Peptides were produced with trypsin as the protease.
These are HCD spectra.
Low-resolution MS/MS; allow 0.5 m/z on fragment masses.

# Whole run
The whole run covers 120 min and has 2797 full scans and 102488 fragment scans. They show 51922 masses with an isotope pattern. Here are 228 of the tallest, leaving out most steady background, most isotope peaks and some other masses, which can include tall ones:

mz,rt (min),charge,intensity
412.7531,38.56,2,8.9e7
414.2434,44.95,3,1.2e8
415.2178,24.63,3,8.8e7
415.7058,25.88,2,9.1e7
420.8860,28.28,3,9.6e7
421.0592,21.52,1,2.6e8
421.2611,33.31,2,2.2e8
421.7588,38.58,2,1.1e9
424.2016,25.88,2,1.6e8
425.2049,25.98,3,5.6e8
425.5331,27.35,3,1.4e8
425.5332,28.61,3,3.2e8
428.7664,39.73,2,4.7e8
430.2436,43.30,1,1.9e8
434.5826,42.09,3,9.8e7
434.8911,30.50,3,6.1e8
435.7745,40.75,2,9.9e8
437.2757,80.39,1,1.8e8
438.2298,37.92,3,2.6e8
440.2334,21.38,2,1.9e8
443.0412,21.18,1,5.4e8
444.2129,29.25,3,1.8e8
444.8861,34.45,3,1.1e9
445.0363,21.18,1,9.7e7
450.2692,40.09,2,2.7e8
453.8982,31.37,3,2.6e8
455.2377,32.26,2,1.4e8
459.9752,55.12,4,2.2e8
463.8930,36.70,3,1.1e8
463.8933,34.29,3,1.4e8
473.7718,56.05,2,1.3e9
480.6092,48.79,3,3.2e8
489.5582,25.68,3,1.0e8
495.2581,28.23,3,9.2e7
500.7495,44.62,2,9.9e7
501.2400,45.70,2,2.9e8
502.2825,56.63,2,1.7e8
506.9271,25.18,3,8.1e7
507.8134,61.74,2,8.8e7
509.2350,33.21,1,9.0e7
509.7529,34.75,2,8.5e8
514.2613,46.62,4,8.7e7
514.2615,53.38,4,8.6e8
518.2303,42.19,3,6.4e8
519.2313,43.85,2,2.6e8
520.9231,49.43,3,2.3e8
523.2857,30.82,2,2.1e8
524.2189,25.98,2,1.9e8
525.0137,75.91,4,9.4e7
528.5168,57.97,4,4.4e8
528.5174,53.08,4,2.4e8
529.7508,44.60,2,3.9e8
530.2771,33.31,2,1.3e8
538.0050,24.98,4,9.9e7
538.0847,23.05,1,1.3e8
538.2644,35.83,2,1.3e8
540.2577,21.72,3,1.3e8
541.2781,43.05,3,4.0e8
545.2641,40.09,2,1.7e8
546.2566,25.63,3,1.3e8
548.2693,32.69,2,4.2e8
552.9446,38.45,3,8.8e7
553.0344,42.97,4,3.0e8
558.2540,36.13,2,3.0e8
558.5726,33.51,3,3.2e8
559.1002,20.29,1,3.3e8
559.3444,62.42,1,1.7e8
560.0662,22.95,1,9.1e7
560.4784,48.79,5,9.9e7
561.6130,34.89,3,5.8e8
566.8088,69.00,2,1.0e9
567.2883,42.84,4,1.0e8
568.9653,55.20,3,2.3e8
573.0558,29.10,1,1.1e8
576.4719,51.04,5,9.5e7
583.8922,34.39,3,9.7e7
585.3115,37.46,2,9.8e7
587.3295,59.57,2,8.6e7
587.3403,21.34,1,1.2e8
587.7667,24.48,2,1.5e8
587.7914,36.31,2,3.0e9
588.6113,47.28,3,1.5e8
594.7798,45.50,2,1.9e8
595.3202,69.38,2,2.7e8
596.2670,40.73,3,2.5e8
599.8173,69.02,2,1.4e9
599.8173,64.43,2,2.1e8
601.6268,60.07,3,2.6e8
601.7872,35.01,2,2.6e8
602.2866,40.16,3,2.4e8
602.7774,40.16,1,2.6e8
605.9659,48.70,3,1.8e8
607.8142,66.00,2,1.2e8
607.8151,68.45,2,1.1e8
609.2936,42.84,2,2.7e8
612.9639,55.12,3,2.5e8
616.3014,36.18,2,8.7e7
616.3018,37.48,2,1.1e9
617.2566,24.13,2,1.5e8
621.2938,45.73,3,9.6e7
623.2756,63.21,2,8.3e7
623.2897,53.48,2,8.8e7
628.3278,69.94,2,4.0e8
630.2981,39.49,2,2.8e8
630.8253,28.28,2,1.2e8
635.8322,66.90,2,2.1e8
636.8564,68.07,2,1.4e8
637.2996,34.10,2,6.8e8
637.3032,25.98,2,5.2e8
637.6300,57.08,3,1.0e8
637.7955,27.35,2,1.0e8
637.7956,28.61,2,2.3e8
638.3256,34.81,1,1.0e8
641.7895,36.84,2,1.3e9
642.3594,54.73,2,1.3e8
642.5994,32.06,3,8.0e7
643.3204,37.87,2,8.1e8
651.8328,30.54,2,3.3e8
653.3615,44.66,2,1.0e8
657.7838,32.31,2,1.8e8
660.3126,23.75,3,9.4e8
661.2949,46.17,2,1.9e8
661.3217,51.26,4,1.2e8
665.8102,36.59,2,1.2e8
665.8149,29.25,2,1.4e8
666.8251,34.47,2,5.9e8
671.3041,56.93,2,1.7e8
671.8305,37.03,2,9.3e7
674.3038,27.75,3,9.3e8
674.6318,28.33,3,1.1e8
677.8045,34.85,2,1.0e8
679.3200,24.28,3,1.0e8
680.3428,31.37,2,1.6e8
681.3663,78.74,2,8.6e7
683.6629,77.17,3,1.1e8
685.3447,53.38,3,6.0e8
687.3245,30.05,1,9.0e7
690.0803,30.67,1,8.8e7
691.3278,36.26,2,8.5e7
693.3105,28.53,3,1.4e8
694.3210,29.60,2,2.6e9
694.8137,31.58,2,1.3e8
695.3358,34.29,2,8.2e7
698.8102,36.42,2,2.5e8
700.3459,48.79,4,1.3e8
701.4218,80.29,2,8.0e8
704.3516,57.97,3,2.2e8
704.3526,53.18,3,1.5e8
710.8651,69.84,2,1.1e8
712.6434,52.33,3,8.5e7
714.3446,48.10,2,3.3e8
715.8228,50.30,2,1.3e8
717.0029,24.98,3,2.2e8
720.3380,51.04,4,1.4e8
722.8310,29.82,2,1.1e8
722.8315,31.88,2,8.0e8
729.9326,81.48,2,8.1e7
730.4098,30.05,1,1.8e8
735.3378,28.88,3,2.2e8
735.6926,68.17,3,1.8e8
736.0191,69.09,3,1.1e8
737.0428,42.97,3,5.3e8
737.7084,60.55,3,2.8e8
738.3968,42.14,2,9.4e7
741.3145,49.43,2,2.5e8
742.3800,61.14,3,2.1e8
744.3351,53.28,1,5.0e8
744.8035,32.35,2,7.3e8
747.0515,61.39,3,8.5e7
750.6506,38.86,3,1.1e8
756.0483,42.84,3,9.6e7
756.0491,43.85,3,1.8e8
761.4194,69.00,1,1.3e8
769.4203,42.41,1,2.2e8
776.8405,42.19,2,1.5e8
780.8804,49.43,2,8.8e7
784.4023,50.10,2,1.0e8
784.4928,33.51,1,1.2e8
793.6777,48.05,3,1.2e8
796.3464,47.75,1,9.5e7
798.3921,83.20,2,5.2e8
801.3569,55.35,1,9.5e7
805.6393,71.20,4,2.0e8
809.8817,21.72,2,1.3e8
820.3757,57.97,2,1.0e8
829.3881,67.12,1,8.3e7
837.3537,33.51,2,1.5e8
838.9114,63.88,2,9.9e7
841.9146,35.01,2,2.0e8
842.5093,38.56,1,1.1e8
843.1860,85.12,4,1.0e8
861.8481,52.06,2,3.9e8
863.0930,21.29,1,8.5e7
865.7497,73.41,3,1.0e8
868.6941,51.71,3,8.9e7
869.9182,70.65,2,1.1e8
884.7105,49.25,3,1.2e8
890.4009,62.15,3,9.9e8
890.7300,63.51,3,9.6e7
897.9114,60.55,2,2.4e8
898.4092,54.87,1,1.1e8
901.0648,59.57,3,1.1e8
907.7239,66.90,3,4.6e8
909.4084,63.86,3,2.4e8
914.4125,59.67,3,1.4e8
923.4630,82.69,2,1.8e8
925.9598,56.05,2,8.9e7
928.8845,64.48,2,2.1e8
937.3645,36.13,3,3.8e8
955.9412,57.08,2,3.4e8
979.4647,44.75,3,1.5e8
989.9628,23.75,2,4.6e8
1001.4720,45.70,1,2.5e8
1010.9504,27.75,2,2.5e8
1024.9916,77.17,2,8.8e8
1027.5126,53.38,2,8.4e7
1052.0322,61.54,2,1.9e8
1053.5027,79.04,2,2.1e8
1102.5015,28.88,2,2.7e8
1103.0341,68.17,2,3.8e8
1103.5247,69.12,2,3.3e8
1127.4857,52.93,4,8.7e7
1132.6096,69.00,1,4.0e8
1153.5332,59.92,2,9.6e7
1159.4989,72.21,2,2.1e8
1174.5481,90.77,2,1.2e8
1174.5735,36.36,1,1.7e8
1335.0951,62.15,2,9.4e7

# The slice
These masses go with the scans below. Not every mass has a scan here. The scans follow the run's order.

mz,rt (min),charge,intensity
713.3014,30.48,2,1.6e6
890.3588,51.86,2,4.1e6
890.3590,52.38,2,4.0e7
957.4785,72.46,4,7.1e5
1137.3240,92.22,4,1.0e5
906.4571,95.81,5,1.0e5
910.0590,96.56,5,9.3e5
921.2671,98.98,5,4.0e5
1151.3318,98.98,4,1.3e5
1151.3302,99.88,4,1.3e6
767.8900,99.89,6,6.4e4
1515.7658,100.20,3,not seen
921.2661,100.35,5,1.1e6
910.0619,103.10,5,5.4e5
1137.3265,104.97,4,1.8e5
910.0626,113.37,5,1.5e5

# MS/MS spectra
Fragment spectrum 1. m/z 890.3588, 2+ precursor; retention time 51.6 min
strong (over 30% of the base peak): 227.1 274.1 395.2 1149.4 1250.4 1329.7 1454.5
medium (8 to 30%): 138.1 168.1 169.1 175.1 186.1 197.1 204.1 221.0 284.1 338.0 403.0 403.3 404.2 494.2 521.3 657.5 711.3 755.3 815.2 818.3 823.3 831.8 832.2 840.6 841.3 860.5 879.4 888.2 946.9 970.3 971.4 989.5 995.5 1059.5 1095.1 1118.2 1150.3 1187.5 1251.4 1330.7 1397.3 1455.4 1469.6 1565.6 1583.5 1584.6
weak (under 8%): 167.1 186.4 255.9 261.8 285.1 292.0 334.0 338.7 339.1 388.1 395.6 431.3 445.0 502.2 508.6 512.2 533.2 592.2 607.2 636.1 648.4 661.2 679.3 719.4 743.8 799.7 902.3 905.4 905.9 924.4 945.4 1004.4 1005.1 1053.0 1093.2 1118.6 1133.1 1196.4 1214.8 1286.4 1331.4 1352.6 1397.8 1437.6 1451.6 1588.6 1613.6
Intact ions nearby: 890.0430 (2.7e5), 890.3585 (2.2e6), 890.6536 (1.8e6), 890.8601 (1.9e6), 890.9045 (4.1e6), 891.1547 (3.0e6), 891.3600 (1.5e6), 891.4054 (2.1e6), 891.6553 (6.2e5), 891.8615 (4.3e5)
Possible peptides:
1. VPEGFTC[Carbamidomethyl]D[Carbamidomethyl]C[Carbamidomethyl]FDGYR - fair, 75%
2. VPEGFTC[Carbamidomethyl]DC[Carbamidomethyl]FD[Carbamidomethyl]GYR - speculative, 15%
These differ only in where the modification sits.
Fragment ions under the best match:
y1	175.1
b2	197.1
y3	395.2
a5	502.2
b5-H2O	512.2
y13-H2O 2+	831.8
y13 2+	841.3
b8-H2O	945.4
y7-H2O	971.4
y7	989.5
y8	1149.4
y8 M+1	1150.3
y9	1250.4
y9 M+1	1251.4
y11	1454.5
y11 M+1	1455.4
y12-H2O	1565.6
y12	1583.5
y12 M+1	1584.6
b13-NH3	1588.6

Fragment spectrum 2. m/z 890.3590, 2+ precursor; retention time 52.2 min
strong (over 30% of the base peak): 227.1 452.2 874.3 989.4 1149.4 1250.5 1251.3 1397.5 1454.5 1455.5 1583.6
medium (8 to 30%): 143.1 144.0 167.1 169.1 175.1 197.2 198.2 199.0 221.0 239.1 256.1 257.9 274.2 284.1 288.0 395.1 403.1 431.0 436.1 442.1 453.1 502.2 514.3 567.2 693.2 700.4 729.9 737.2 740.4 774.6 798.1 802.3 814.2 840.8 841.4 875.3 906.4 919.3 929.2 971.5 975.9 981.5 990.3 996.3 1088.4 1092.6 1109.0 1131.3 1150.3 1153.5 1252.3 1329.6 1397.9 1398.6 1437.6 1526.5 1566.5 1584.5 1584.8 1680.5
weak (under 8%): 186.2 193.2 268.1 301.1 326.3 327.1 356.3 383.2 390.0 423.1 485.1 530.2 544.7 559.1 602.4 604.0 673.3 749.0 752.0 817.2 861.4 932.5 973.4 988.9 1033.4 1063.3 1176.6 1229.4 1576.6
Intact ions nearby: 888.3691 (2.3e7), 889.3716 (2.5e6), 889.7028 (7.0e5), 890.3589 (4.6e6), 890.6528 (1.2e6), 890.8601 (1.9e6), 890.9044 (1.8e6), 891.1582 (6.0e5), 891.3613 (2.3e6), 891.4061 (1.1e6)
Possible peptides:
1. VPEGFTC[Carbamidomethyl]DC[Carbamidomethyl]FD[Carbamidomethyl]GYR - tentative, 60%
Fragment ions:
a2	169.1
y1	175.1
b2	197.2
b3	326.3
b4	383.2
y3	395.1
a5	502.2
b5	530.2
y4	567.2
y13 2+	840.8
y6	874.3
y6 M+1	875.3
b8	906.4
y7	989.4
y7 M+1	990.3
y8	1149.4
y8 M+1	1150.3
y9	1250.5
y9 M+1	1251.3
y10	1397.5
y11	1454.5
y11 M+1	1455.5
y12-NH3	1566.5
y12	1583.6
y12 M+1	1584.5
y13	1680.5

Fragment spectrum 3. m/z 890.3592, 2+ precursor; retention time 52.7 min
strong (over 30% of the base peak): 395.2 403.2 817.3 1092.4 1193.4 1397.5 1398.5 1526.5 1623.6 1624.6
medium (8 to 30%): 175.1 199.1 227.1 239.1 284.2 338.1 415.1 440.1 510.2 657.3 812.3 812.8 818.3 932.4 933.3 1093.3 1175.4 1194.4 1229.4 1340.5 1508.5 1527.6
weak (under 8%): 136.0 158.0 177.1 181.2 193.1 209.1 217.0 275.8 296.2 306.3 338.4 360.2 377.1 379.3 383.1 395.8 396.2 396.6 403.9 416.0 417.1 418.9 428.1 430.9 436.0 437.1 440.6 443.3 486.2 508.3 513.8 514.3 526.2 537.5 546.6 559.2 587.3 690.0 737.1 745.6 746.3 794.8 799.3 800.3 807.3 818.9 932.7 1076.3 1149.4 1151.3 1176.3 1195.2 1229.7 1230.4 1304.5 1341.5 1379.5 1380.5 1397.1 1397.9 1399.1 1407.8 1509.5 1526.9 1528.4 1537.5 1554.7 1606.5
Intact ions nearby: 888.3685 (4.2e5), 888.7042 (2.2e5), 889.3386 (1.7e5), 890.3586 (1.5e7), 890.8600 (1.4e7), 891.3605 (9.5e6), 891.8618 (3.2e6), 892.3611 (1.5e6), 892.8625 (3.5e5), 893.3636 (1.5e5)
Possible peptides: no peptide assigned

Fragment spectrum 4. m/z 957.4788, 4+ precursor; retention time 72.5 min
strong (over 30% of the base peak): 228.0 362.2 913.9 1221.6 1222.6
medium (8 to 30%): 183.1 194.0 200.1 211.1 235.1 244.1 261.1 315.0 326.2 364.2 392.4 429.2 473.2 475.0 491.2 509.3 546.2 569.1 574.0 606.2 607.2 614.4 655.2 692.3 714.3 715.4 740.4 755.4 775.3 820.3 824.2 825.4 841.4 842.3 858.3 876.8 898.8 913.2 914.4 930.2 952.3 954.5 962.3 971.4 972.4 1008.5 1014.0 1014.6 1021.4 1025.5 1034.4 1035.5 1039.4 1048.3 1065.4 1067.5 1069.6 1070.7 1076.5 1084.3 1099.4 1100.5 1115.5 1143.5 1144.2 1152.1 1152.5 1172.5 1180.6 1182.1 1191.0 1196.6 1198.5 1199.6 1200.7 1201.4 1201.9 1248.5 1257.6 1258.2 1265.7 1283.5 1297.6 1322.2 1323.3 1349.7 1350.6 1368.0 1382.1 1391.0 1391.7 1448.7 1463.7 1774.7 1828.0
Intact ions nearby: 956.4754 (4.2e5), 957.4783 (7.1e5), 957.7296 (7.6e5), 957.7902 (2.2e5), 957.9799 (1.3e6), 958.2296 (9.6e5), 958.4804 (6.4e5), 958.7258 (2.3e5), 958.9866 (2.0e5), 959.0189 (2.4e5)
Possible peptides:
1. VQVDEDDFVHIQVFESLPHENKPVALTSYQTNK - firm, 99%
Fragment ions:
a2	200.1
b2-NH3	211.1
b2	228.0
y2-NH3	244.1
y2	261.1
y3	362.2
y4-NH3	473.2
y6	740.4
y7	841.4
y16 2+	913.9
y8	954.5
y18 2+	1014.0
y9	1025.5
y20 2+	1152.5
y21 2+	1201.9
y11	1221.6
y11 M+1	1222.6
y22 2+	1265.7
b11	1297.6
y23 2+	1322.2
y12	1349.7
y24 2+	1391.0
y13	1463.7

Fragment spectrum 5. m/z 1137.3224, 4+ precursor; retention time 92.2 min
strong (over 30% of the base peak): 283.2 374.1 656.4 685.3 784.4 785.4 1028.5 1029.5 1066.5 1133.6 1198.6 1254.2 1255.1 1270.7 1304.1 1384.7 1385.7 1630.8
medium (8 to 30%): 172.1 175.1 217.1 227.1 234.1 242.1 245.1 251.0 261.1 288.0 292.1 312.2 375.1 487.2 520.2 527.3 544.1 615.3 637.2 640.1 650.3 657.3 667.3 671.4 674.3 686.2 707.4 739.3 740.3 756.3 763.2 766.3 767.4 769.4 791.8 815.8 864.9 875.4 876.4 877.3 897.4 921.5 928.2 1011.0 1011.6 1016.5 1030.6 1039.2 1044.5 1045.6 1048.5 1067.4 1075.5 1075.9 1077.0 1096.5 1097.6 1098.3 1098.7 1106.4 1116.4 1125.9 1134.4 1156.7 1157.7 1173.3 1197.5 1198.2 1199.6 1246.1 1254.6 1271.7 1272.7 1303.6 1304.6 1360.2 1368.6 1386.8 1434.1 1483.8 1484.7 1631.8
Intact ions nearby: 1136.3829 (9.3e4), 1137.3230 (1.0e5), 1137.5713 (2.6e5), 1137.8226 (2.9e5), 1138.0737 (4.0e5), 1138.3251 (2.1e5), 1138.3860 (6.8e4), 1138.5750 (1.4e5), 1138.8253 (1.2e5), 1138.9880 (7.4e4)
Possible peptides:
1. LHTDAFVPGQPFELQFLVLEN[Deamidated]EYQVFVNNKPIC[Carbamidomethyl]QFAHR - fair, 75%
2. LHTDAFVPGQPFELQFLVLENEYQ[Deamidated]VFVNNKPIC[Carbamidomethyl]QFAHR - speculative, 15%
These differ only in where the modification sits.
Fragment ions under the best match:
y1	175.1
b4 2+ or b2-NH3	234.1
y2	312.2
b5-H2O	520.2
b6-H2O	667.3
b6	685.3
b6 M+1	686.2
b7	784.4
b7 M+1	785.4
y16 2+	1011.0
y8	1028.5
y8 M+1	1029.5
b10-H2O	1048.5
b10	1066.5
b10 M+1	1067.4
y9	1156.7
y9 M+1	1157.7
y19 2+	1197.5
y20 2+	1254.2
y10	1270.7
y10 M+1	1271.7
y21 2+	1303.6
y22 2+	1360.2
y11	1384.7
y11 M+1	1385.7
y12	1483.8
y12 M+1	1484.7
y13	1630.8
y13 M+1	1631.8

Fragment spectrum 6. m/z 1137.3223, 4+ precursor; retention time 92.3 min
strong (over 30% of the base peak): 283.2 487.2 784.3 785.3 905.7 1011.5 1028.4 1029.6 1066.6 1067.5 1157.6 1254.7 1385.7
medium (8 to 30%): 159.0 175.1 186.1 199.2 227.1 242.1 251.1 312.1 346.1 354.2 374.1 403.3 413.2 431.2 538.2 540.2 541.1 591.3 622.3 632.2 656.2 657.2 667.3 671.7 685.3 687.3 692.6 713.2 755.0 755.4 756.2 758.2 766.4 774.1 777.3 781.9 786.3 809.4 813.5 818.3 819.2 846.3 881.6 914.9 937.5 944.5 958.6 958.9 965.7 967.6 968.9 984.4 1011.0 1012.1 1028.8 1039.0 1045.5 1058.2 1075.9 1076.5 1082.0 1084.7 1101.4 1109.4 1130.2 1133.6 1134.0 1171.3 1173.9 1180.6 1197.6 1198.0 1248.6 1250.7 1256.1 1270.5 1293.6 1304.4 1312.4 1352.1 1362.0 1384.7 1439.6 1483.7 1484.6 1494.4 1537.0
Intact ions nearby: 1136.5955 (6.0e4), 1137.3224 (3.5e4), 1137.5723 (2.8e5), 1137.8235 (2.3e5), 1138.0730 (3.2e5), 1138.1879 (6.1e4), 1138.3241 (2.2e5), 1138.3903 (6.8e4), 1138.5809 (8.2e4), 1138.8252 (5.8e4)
Possible peptides:
1. LHTDAFVPGQPFELQFLVLEN[Deamidated]EYQVFVNNKPIC[Carbamidomethyl]QFAHR - tentative, 40%
2. LHTDAFVPGQPFELQFLVLENEYQ[Deamidated]VFVNNKPIC[Carbamidomethyl]QFAHR - speculative, 20%
3. LHTDAFVPGQPFELQFLVLENEYQVFVN[Deamidated]NKPIC[Carbamidomethyl]QFAHR - speculative, 15%
4. LHTDAFVPGQPFELQ[Deamidated]FLVLENEYQVFVNNKPIC[Carbamidomethyl]QFAHR - speculative, 5%
These differ only in where the modification sits.
Fragment ions under the best match:
y1	175.1
b2	251.1
y2	312.1
b5	538.2
b6-H2O	667.3
b6	685.3
b7-H2O	766.4
b7	784.3
b7 M+1	785.3
y6	818.3
y16 2+	1011.0
y8	1028.4
b10	1066.6
b10 M+1	1067.5
y19 2+	1197.6
y10	1270.5
b12-NH3	1293.6
y11	1384.7
b13	1439.6
y12	1483.7
y12 M+1	1484.6

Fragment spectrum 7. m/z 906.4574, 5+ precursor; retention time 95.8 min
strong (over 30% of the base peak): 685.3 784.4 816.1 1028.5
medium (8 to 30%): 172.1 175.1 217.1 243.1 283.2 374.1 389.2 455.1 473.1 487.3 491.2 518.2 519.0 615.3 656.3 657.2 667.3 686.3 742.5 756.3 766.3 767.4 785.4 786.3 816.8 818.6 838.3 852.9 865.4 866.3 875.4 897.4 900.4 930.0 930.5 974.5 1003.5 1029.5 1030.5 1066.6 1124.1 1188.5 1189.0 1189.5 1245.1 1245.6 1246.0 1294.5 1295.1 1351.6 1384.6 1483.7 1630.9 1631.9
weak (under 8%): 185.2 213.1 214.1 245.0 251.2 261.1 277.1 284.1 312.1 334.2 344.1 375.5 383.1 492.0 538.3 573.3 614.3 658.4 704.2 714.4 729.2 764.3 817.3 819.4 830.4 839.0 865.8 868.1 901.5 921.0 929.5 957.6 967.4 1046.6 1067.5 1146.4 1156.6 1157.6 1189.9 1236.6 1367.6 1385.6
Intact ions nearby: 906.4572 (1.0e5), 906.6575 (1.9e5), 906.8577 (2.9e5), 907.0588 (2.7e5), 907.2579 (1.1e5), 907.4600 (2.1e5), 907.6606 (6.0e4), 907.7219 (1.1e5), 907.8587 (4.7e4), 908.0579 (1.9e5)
Possible peptides:
1. LHTDAFVPGQPFELQFLVLENEYQ[Ammonia-loss]VFVNNKPIC[Carbamidomethyl]QFAHR - tentative, 50%
2. LHTDAFVPGQPFELQFLVLEN[Ammonia-loss]EYQVFVNNKPIC[Carbamidomethyl]QFAHR - speculative, 20%
These differ only in where the modification sits.
Fragment ions under the best match:
y1	175.1
b2	251.2
y2	312.1
b3-H2O	334.2
y3	383.1
b5	538.3
b6-H2O	667.3
b6	685.3
b6 M+1	686.3
y12 2+	742.5
b7-H2O	766.3
b7-H2O M+1	767.4
b7	784.4
b7 M+1	785.4
y13 2+	816.1
y15 2+	921.0
y8	1028.5
y8 M+1	1029.5
b10	1066.6
b10 M+1	1067.5
y18 2+	1124.1
y9	1156.6
y19 2+	1188.5
y20 2+	1245.1
y21 2+	1294.5
y22 2+	1351.6
y11	1384.6
y11 M+1	1385.6
y12	1483.7
y13	1630.9
y13 M+1	1631.9

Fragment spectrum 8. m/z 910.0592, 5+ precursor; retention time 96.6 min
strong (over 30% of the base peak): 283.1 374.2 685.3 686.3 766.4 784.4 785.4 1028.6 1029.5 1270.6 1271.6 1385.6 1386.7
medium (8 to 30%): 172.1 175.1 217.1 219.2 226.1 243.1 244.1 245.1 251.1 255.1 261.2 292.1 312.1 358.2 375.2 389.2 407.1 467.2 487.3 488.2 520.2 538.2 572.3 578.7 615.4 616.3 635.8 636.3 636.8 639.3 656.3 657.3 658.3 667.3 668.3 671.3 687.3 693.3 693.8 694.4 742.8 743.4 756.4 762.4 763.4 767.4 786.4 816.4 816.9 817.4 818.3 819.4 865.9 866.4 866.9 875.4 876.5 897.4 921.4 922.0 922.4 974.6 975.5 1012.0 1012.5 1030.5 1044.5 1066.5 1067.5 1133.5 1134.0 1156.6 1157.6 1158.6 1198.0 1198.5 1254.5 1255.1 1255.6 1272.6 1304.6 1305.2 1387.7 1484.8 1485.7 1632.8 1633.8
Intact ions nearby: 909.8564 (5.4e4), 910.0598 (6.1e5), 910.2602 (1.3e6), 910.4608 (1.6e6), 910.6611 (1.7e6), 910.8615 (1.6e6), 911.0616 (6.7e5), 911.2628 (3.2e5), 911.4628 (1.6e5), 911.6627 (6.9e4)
Possible peptides:
1. LHTDAFVPGQPFELQFLVLENEYQVFVN[Deamidated]NKPIC[Carbamidomethyl]QFAHR - fair, 65%
2. LHTDAFVPGQPFELQFLVLENEYQVFVNN[Deamidated]KPIC[Carbamidomethyl]QFAHR - speculative, 30%
These differ only in where the modification sits.
Fragment ions under the best match:
y1	175.1
b2	251.1
y2	312.1
b4	467.2
b5-H2O	520.2
b5	538.2
y10 2+	635.8
a6	657.3
b6-H2O	667.3
b6-H2O M+1	668.3
b6	685.3
b6 M+1	686.3
y11 2+	693.3
a7	756.4
b7-H2O	766.4
b7	784.4
b7 M+1	785.4
y13 2+	816.4
y6	818.3
y6 M+1	819.4
y14 2+	865.9
y8	1028.6
y8 M+1	1029.5
b10	1066.5
b10 M+1	1067.5
y9	1156.6
b21 2+	1198.5
y10	1270.6
y11	1385.6
y12	1484.8

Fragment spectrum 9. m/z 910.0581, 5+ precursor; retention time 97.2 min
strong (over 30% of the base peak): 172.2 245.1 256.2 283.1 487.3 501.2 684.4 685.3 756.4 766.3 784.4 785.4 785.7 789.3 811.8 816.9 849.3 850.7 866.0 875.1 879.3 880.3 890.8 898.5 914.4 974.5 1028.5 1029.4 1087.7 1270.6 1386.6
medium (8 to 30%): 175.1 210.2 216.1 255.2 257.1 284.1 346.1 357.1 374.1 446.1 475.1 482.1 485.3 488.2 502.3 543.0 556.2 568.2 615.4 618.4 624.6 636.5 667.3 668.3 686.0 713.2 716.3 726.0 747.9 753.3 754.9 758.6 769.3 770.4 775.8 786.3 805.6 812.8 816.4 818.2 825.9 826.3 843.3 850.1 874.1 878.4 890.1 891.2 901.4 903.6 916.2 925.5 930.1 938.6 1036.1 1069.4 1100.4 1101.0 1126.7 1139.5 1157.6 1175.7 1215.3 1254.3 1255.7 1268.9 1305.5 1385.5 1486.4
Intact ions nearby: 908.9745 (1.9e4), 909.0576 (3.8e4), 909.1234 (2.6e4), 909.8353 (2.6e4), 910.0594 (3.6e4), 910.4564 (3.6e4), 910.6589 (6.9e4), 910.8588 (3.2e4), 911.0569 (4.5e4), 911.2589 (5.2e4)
Possible peptides:
1. LHTDAFVPGQPFELQFLVLENEYQVFVN[Deamidated]NKPIC[Carbamidomethyl]QFAHR - tentative, 50%
2. LHTDAFVPGQPFELQFLVLENEYQVFVNN[Deamidated]KPIC[Carbamidomethyl]QFAHR - speculative, 25%
3. LHTDAFVPGQPFELQFLVLENEYQVFVNNKPIC[Carbamidomethyl]Q[Deamidated]FAHR - speculative, 10%
These differ only in where the modification sits.
Fragment ions under the best match:
y1	175.1
b6-H2O	667.3
b6	685.3
b7	784.4
b7 M+1	785.4
y13 2+	816.4
y6	818.2
y14 2+	866.0
b16 2+ or y7-NH3	914.4
y15 2+	930.1
b9	938.6
y8	1028.5
y9-NH3	1139.5
y20 2+ or b22-H2O 2+	1254.3
y10	1270.6
y11	1385.5

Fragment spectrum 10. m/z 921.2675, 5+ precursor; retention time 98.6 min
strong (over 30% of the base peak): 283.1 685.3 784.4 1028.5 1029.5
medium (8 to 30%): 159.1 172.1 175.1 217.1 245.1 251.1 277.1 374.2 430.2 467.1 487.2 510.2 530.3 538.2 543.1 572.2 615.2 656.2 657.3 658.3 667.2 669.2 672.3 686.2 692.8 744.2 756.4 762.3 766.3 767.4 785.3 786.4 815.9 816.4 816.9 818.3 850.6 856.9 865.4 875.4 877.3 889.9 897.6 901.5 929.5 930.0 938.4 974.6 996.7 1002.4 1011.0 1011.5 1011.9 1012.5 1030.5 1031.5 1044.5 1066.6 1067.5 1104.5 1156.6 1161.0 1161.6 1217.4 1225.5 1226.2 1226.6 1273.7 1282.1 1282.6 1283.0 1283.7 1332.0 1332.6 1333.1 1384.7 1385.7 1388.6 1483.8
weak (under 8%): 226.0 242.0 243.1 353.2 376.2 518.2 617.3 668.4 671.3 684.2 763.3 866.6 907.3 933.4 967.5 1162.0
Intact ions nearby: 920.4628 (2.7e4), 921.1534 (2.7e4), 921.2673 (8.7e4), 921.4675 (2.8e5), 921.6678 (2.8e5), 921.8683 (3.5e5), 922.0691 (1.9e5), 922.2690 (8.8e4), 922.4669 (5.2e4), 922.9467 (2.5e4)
Possible peptides:
1. LHTDAFVPGQPFELQFLVLENE[Carbamidomethyl]YQVFVNNKPIC[Carbamidomethyl]QFAHR - fair, 80%
2. LHTDAFVPGQPFELQFLVLE[Carbamidomethyl]NEYQVFVNNKPIC[Carbamidomethyl]QFAHR - speculative, 5%
These differ only in where the modification sits.
Fragment ions under the best match:
y1	175.1
b2	251.1
a5	510.2
y4	530.3
b5	538.2
y5	658.3
b6	685.3
b6 M+1	686.2
y11 2+	692.8
a7	756.4
b7	784.4
b7 M+1	785.3
y13 2+	815.9
y6	818.3
y14 2+	865.4
y15 2+	929.5
b9	938.4
y16 2+	1011.0
y8	1028.5
y8 M+1	1029.5
b10	1066.6
b10 M+1	1067.5
y9	1156.6
y18 2+	1161.0
y19 2+	1225.5
y20 2+	1282.1
y21 2+	1332.0
y11	1384.7
y11 M+1	1385.7
y12	1483.8

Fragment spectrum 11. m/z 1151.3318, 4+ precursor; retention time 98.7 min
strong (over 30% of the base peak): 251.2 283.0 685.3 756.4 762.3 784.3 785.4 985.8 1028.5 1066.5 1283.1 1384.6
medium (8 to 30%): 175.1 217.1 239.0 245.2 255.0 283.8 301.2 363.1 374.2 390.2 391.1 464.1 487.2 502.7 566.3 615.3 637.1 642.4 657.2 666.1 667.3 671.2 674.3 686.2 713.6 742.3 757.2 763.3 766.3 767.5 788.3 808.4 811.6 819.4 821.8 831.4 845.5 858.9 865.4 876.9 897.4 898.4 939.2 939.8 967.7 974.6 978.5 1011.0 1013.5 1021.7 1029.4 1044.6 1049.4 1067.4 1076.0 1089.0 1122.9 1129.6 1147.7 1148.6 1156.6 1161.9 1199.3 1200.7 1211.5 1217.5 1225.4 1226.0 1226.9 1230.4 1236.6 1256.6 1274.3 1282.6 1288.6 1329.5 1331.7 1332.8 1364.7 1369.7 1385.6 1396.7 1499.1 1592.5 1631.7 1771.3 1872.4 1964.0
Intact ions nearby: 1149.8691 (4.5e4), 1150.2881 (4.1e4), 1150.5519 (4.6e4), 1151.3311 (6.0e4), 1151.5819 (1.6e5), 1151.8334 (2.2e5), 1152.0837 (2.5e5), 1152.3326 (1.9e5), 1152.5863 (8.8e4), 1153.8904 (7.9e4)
Possible peptides:
1. LHTDAFVPGQPFELQFLVLENE[Carbamidomethyl]YQVFVNNKPIC[Carbamidomethyl]QFAHR - speculative, 20%
2. LHTDAFVPGQPFELQFLVLE[Carbamidomethyl]NEYQVFVNNKPIC[Carbamidomethyl]QFAHR - speculative, 20%
These differ only in where the modification sits.
Fragment ions under the best match:
y1	175.1
b2	251.2
b6-H2O	667.3
b6	685.3
a7	756.4
b7-H2O	766.3
b7	784.3
y14 2+	865.4
y16 2+	1011.0
y8	1028.5
y8 M+1	1029.4
b10-NH3 or y25-H2O 3+	1049.4
b10	1066.5
b10 M+1	1067.4
y9	1156.6
y19 2+	1226.0
b22-H2O 2+ or b22-NH3 2+	1283.1
y21 2+	1331.7
y11	1384.6
y11 M+1	1385.6
b33-H2O 2+	1964.0

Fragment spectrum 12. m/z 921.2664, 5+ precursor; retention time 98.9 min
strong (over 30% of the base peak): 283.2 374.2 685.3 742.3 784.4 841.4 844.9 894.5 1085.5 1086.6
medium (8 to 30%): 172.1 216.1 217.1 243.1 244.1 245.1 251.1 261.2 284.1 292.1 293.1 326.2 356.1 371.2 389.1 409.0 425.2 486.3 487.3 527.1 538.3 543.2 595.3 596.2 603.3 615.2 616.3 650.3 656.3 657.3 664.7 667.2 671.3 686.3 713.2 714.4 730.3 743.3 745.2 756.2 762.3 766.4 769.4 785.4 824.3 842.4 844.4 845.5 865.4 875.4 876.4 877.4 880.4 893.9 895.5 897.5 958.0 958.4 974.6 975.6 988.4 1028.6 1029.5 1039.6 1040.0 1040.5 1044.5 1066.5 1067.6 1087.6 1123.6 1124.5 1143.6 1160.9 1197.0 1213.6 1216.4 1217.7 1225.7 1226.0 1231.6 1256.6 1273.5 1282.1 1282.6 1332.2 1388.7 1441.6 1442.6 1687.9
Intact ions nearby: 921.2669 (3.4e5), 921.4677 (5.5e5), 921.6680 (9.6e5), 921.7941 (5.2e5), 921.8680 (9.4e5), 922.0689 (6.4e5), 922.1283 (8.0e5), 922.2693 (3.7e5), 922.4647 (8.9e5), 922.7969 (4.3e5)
Possible peptides:
1. LHTDAFVPGQPFELQFLVLENEYQVFVNNKPIC[Carbamidomethyl]QFAH[Carbamidomethyl]R - fair, 65%
Fragment ions:
b2	251.1
b5	538.3
b6	685.3
b6 M+1	686.3
b7-H2O	766.4
b7	784.4
b7 M+1	785.4
b15 2+	841.4
y13 2+	844.9
y6	875.4
y7	988.4
y16 2+	1039.6
b10	1066.5
b10 M+1	1067.6
y8	1085.5
y8 M+1	1086.6
y9	1213.6
y19 2+	1225.7
y20 2+	1282.1
y22 2+ or b35 3+	1388.7
y11	1441.6
y11 M+1	1442.6
y13	1687.9

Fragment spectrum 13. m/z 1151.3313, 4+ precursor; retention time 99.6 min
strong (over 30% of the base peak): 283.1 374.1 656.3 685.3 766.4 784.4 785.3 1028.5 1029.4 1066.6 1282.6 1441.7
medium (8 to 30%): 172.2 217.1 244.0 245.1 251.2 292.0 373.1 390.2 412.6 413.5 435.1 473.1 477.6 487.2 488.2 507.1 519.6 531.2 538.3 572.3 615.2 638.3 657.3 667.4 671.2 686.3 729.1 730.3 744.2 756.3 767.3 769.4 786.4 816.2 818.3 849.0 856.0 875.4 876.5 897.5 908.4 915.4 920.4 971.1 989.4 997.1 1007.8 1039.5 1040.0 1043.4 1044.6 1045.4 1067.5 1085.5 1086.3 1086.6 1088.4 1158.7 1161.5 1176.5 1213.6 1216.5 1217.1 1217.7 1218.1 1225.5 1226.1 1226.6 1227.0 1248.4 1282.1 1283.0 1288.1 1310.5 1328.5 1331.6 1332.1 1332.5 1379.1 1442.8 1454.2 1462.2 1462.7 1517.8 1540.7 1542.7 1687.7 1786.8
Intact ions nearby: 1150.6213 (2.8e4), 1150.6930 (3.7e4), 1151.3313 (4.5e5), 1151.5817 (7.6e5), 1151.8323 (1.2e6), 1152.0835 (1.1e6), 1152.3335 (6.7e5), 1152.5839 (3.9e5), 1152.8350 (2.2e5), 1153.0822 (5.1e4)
Possible peptides:
1. LHTDAFVPGQPFELQFLVLENEYQVFVNNKPIC[Carbamidomethyl]QFAH[Carbamidomethyl]R - tentative, 45%
2. LHTDAFVPGQPFELQFLVLENEYQVFVNNK[Carbamidomethyl]PIC[Carbamidomethyl]QFAHR - speculative, 25%
These differ only in where the modification sits.
Fragment ions under the best match:
b2	251.2
b5	538.3
b6-H2O	667.4
b6	685.3
b6 M+1	686.3
b7-H2O	766.4
b7	784.4
b7 M+1	785.3
y6	875.4
y6 M+1	876.5
b17 2+	971.1
y16 2+	1039.5
b10	1066.6
y8	1085.5
y9	1213.6
y19 2+	1225.5
y20 2+	1282.6
y21 2+	1332.1
y11	1441.7
y11 M+1	1442.8
y12	1540.7
y14	1786.8

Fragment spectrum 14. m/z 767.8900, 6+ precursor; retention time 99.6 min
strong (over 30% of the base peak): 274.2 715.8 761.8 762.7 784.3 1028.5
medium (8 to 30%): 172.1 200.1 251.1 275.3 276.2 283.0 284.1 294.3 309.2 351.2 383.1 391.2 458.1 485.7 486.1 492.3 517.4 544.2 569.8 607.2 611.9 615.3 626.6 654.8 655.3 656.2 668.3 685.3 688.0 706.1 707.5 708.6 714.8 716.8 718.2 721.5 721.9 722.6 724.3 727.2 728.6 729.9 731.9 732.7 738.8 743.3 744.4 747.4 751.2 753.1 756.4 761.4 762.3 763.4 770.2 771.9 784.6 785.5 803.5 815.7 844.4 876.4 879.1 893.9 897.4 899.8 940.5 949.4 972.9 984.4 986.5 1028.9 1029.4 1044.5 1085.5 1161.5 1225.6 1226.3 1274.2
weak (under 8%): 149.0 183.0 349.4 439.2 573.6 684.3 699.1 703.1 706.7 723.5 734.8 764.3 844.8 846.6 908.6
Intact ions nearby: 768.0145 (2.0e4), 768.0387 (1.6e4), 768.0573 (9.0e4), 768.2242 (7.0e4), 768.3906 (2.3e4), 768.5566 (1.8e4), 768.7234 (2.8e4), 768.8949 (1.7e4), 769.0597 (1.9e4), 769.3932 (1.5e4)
Possible peptides:
1. LHTDAFVPGQPFELQFLVLENEYQVFVNNKPIC[Carbamidomethyl]QFAH[Carbamidomethyl]R - speculative, 15%
2. LHTDAFVPGQPFELQFLVLENEYQVFVNNK[Carbamidomethyl]PIC[Carbamidomethyl]QFAHR - speculative, 15%
These differ only in where the modification sits.
Fragment ions under the best match:
b2	251.1
y4 2+	294.3
y2-H2O	351.2
a4	439.2
b6	685.3
b7	784.3
y8	1085.5
y19 2+	1225.6

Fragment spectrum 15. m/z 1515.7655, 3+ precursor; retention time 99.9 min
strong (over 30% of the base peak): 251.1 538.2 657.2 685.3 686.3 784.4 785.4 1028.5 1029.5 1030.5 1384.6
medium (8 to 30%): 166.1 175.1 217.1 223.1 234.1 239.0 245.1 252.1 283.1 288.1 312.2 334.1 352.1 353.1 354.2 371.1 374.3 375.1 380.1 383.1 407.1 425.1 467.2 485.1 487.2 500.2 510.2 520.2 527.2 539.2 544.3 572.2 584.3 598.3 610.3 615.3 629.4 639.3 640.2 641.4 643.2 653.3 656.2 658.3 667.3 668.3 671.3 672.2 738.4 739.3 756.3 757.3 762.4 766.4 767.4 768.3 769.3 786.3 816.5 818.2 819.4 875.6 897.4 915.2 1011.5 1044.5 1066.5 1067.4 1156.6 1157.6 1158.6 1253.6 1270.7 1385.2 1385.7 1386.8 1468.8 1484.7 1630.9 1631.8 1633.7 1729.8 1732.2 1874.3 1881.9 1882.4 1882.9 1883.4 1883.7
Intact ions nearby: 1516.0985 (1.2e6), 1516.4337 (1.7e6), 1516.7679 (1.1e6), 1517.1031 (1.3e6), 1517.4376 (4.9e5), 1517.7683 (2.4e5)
Possible peptides:
1. LHTDAFVPGQPFELQFLVLENEYQVFVNNKPIC[Carbamidomethyl]QFAHR - firm, 99%
Fragment ions:
y1	175.1
a2	223.1
b4 2+	234.1
b2	251.1
y2	312.2
b3	352.1
y3	383.1
b4	467.2
a5	510.2
b5-H2O	520.2
b5	538.2
b5 M+1	539.2
y5	658.3
b6-H2O	667.3
b6-H2O M+1	668.3
b6	685.3
b6 M+1	686.3
a7	756.3
b7-H2O	766.4
b7	784.4
b7 M+1	785.4
y6	818.2
y8	1028.5
y8 M+1	1029.5
b10	1066.5
b10 M+1	1067.4
y9	1156.6
y20 2+ or y10-NH3	1253.6
y10	1270.7
y11	1384.6
y13	1630.9
y14	1729.8
y31 2+	1881.9

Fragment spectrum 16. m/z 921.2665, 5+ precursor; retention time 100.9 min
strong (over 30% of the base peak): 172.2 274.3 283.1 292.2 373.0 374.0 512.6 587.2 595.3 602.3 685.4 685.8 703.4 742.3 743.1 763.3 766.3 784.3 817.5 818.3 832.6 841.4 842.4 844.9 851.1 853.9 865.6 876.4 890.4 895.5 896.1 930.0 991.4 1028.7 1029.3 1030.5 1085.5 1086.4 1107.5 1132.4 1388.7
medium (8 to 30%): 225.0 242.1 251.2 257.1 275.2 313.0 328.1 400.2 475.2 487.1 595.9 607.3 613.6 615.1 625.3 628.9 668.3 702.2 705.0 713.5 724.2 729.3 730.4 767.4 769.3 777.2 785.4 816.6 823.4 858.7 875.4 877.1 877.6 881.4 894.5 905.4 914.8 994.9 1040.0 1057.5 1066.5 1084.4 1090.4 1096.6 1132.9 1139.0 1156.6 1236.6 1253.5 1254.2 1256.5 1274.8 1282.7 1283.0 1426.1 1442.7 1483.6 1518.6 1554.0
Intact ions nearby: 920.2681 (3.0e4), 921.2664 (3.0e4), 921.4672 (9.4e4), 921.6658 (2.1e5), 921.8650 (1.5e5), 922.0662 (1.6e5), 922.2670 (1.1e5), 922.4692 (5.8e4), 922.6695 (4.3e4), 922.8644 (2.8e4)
Possible peptides: no peptide assigned

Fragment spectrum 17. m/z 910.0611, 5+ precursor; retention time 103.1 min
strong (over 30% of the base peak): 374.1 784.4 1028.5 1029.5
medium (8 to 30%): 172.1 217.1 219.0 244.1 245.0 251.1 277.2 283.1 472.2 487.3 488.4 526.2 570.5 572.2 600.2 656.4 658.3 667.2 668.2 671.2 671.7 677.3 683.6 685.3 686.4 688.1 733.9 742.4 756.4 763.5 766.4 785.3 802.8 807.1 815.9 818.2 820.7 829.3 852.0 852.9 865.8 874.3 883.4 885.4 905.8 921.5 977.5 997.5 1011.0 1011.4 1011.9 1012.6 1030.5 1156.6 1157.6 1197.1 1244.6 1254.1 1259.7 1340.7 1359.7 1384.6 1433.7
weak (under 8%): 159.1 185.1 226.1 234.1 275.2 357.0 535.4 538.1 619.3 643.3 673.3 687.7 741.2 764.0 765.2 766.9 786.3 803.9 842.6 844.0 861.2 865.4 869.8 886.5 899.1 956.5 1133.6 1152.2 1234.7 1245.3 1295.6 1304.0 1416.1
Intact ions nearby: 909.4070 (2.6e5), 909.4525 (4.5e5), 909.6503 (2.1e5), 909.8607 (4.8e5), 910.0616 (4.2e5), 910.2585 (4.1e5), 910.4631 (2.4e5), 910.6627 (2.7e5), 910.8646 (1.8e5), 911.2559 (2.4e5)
Possible peptides:
1. LHTDAFVPGQPFELQFLVLENEYQVFVNNKPIC[Carbamidomethyl]QFAHR as its M+1 isotope - tentative, 50%
2. LHTDAFVPGQPFELQFLVLEN[Deamidated]EYQVFVNNKPIC[Carbamidomethyl]QFAHR - speculative, 15%
3. LHTDAFVPGQ[Deamidated]PFELQFLVLENEYQVFVNNKPIC[Carbamidomethyl]QFAHR - speculative, 10%
4. LHTDAFVPGQPFELQ[Deamidated]FLVLENEYQVFVNNKPIC[Carbamidomethyl]QFAHR - speculative, 5%
Fragment ions under the best match:
b2	251.1
b5	538.1
y5	658.3
b6-H2O	667.2
b6	685.3
y12 2+	742.4
a7	756.4
b7-H2O	766.4
b7	784.4
b7 M+1	785.3
y13 2+	815.9
y6	818.2
y14 2+	865.4
y16 2+	1011.0
y8	1028.5
y8 M+1	1029.5
y9	1156.6
y9 M+1	1157.6
y19 2+	1197.1
y20 2+ or b22-H2O 2+	1254.1
y22 2+	1359.7
y11	1384.6
y23 2+	1433.7

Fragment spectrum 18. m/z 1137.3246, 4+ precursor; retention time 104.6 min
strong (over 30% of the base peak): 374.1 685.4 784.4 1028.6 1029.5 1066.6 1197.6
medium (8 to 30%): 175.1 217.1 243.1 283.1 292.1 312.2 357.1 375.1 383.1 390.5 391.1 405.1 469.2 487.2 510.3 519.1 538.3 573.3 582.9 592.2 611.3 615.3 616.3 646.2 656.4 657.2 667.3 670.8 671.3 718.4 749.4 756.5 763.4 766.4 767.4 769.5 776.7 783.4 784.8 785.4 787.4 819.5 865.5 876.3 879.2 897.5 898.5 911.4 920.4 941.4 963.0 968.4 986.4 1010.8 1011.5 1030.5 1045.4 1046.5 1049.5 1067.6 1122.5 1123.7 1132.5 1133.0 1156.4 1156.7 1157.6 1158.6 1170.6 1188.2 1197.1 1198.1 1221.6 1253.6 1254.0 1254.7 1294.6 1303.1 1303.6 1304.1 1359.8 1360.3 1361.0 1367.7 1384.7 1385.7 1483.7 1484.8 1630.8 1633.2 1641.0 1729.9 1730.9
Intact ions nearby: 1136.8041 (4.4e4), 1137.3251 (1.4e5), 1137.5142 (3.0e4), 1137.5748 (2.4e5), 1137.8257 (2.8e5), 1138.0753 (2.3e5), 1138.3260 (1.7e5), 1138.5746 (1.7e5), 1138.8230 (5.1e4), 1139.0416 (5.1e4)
Possible peptides:
1. LHTDAFVPGQPFELQFLVLENEYQVFVNNKPIC[Carbamidomethyl]QFAHR as its M+1 isotope - tentative, 50%
2. LHTDAFVPGQPFELQFLVLEN[Deamidated]EYQVFVNNKPIC[Carbamidomethyl]QFAHR - speculative, 10%
3. LHTDAFVPGQ[Deamidated]PFELQFLVLENEYQVFVNNKPIC[Carbamidomethyl]QFAHR - speculative, 10%
4. LHTDAFVPGQPFELQFLVLENEYQ[Deamidated]VFVNNKPIC[Carbamidomethyl]QFAHR - speculative, 10%
Fragment ions under the best match:
y1	175.1
y2	312.2
y3	383.1
a5	510.3
b5	538.3
b6-H2O	667.3
b6	685.4
a7	756.5
b7-H2O	766.4
b7-H2O M+1	767.4
b7	784.4
y14 2+	865.5
y8	1028.6
y8 M+1	1029.5
b10-NH3	1049.5
b10	1066.6
b10 M+1	1067.6
y9	1156.7
y19 2+	1197.1
y20 2+ or y10-NH3	1253.6
y21 2+	1303.1
y22 2+	1359.8
y11-NH3	1367.7
y11	1384.7
y11 M+1	1385.7
y12	1483.7
y12 M+1	1484.8
y13	1630.8
y14	1729.9
y14 M+1	1730.9

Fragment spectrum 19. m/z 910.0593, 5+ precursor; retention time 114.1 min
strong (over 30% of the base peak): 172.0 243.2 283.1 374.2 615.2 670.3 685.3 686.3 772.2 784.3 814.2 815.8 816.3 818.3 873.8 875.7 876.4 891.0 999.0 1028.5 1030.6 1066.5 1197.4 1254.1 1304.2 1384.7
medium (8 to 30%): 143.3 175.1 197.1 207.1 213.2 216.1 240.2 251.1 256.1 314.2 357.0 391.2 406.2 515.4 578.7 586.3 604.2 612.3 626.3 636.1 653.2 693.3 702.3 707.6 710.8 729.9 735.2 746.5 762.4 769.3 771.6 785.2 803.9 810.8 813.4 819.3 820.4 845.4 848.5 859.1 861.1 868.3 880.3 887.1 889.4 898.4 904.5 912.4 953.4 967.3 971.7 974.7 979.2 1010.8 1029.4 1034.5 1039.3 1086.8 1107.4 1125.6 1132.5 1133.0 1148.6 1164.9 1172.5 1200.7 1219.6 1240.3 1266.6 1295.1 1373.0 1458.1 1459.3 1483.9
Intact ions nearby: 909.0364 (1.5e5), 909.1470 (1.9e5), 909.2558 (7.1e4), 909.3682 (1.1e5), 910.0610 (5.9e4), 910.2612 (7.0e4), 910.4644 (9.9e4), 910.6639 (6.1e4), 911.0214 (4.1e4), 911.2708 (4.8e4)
Relative to scan 15, this peptide measures about 0.99 Da heavier. Shared peaks include that scan's b2, b6, b7, b10, y1, y6, y8 and y11.
Possible peptides:
1. LHTDAFVPGQPFELQFLVLEN[Deamidated]EYQVFVNNKPIC[Carbamidomethyl]QFAHR - tentative, 60%
2. LHTDAFVPGQPFELQFLVLENEYQ[Deamidated]VFVNNKPIC[Carbamidomethyl]QFAHR - speculative, 10%
3. LHTDAFVPGQPFELQ[Deamidated]FLVLENEYQVFVNNKPIC[Carbamidomethyl]QFAHR - speculative, 5%
These differ only in where the modification sits.
Fragment ions under the best match:
y1	175.1
b2	251.1
b6	685.3
b7	784.3
b7 M+1	785.2
y6	818.3
y6 M+1	819.3
y24 3+	999.0
y8	1028.5
y8 M+1	1029.4
b10	1066.5
y19 2+	1197.4
y20 2+	1254.1
y11	1384.7
y12	1483.9

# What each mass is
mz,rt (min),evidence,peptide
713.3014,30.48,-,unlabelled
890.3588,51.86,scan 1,VPEGFTC[Carbamidomethyl]D[Carbamidomethyl]C[Carbamidomethyl]FDGYR (site uncertain)
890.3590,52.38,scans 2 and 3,VPEGFTC[Carbamidomethyl]DC[Carbamidomethyl]FD[Carbamidomethyl]GYR (uncertain)
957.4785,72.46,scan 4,VQVDEDDFVHIQVFESLPHENKPVALTSYQTNK
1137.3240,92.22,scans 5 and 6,LHTDAFVPGQPFELQFLVLEN[Deamidated]EYQVFVNNKPIC[Carbamidomethyl]QFAHR (site uncertain)
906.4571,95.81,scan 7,LHTDAFVPGQPFELQFLVLENEYQ[Ammonia-loss]VFVNNKPIC[Carbamidomethyl]QFAHR (uncertain)
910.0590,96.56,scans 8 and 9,LHTDAFVPGQPFELQFLVLENEYQVFVN[Deamidated]NKPIC[Carbamidomethyl]QFAHR (site uncertain)
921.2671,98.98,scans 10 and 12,LHTDAFVPGQPFELQFLVLENE[Carbamidomethyl]YQVFVNNKPIC[Carbamidomethyl]QFAHR (site uncertain)
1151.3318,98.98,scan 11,LHTDAFVPGQPFELQFLVLENE[Carbamidomethyl]YQVFVNNKPIC[Carbamidomethyl]QFAHR (only a guess)
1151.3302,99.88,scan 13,LHTDAFVPGQPFELQFLVLENEYQVFVNNKPIC[Carbamidomethyl]QFAH[Carbamidomethyl]R (only a guess)
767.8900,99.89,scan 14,LHTDAFVPGQPFELQFLVLENEYQVFVNNKPIC[Carbamidomethyl]QFAH[Carbamidomethyl]R (only a guess)
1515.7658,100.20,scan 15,LHTDAFVPGQPFELQFLVLENEYQVFVNNKPIC[Carbamidomethyl]QFAHR
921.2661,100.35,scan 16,unlabelled
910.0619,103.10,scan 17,LHTDAFVPGQPFELQFLVLENEYQVFVNNKPIC[Carbamidomethyl]QFAHR as its M+1 isotope (modification uncertain)
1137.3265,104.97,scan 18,LHTDAFVPGQPFELQFLVLENEYQVFVNNKPIC[Carbamidomethyl]QFAHR as its M+1 isotope (only a guess)
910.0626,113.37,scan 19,LHTDAFVPGQPFELQFLVLEN[Deamidated]EYQVFVNNKPIC[Carbamidomethyl]QFAHR (uncertain)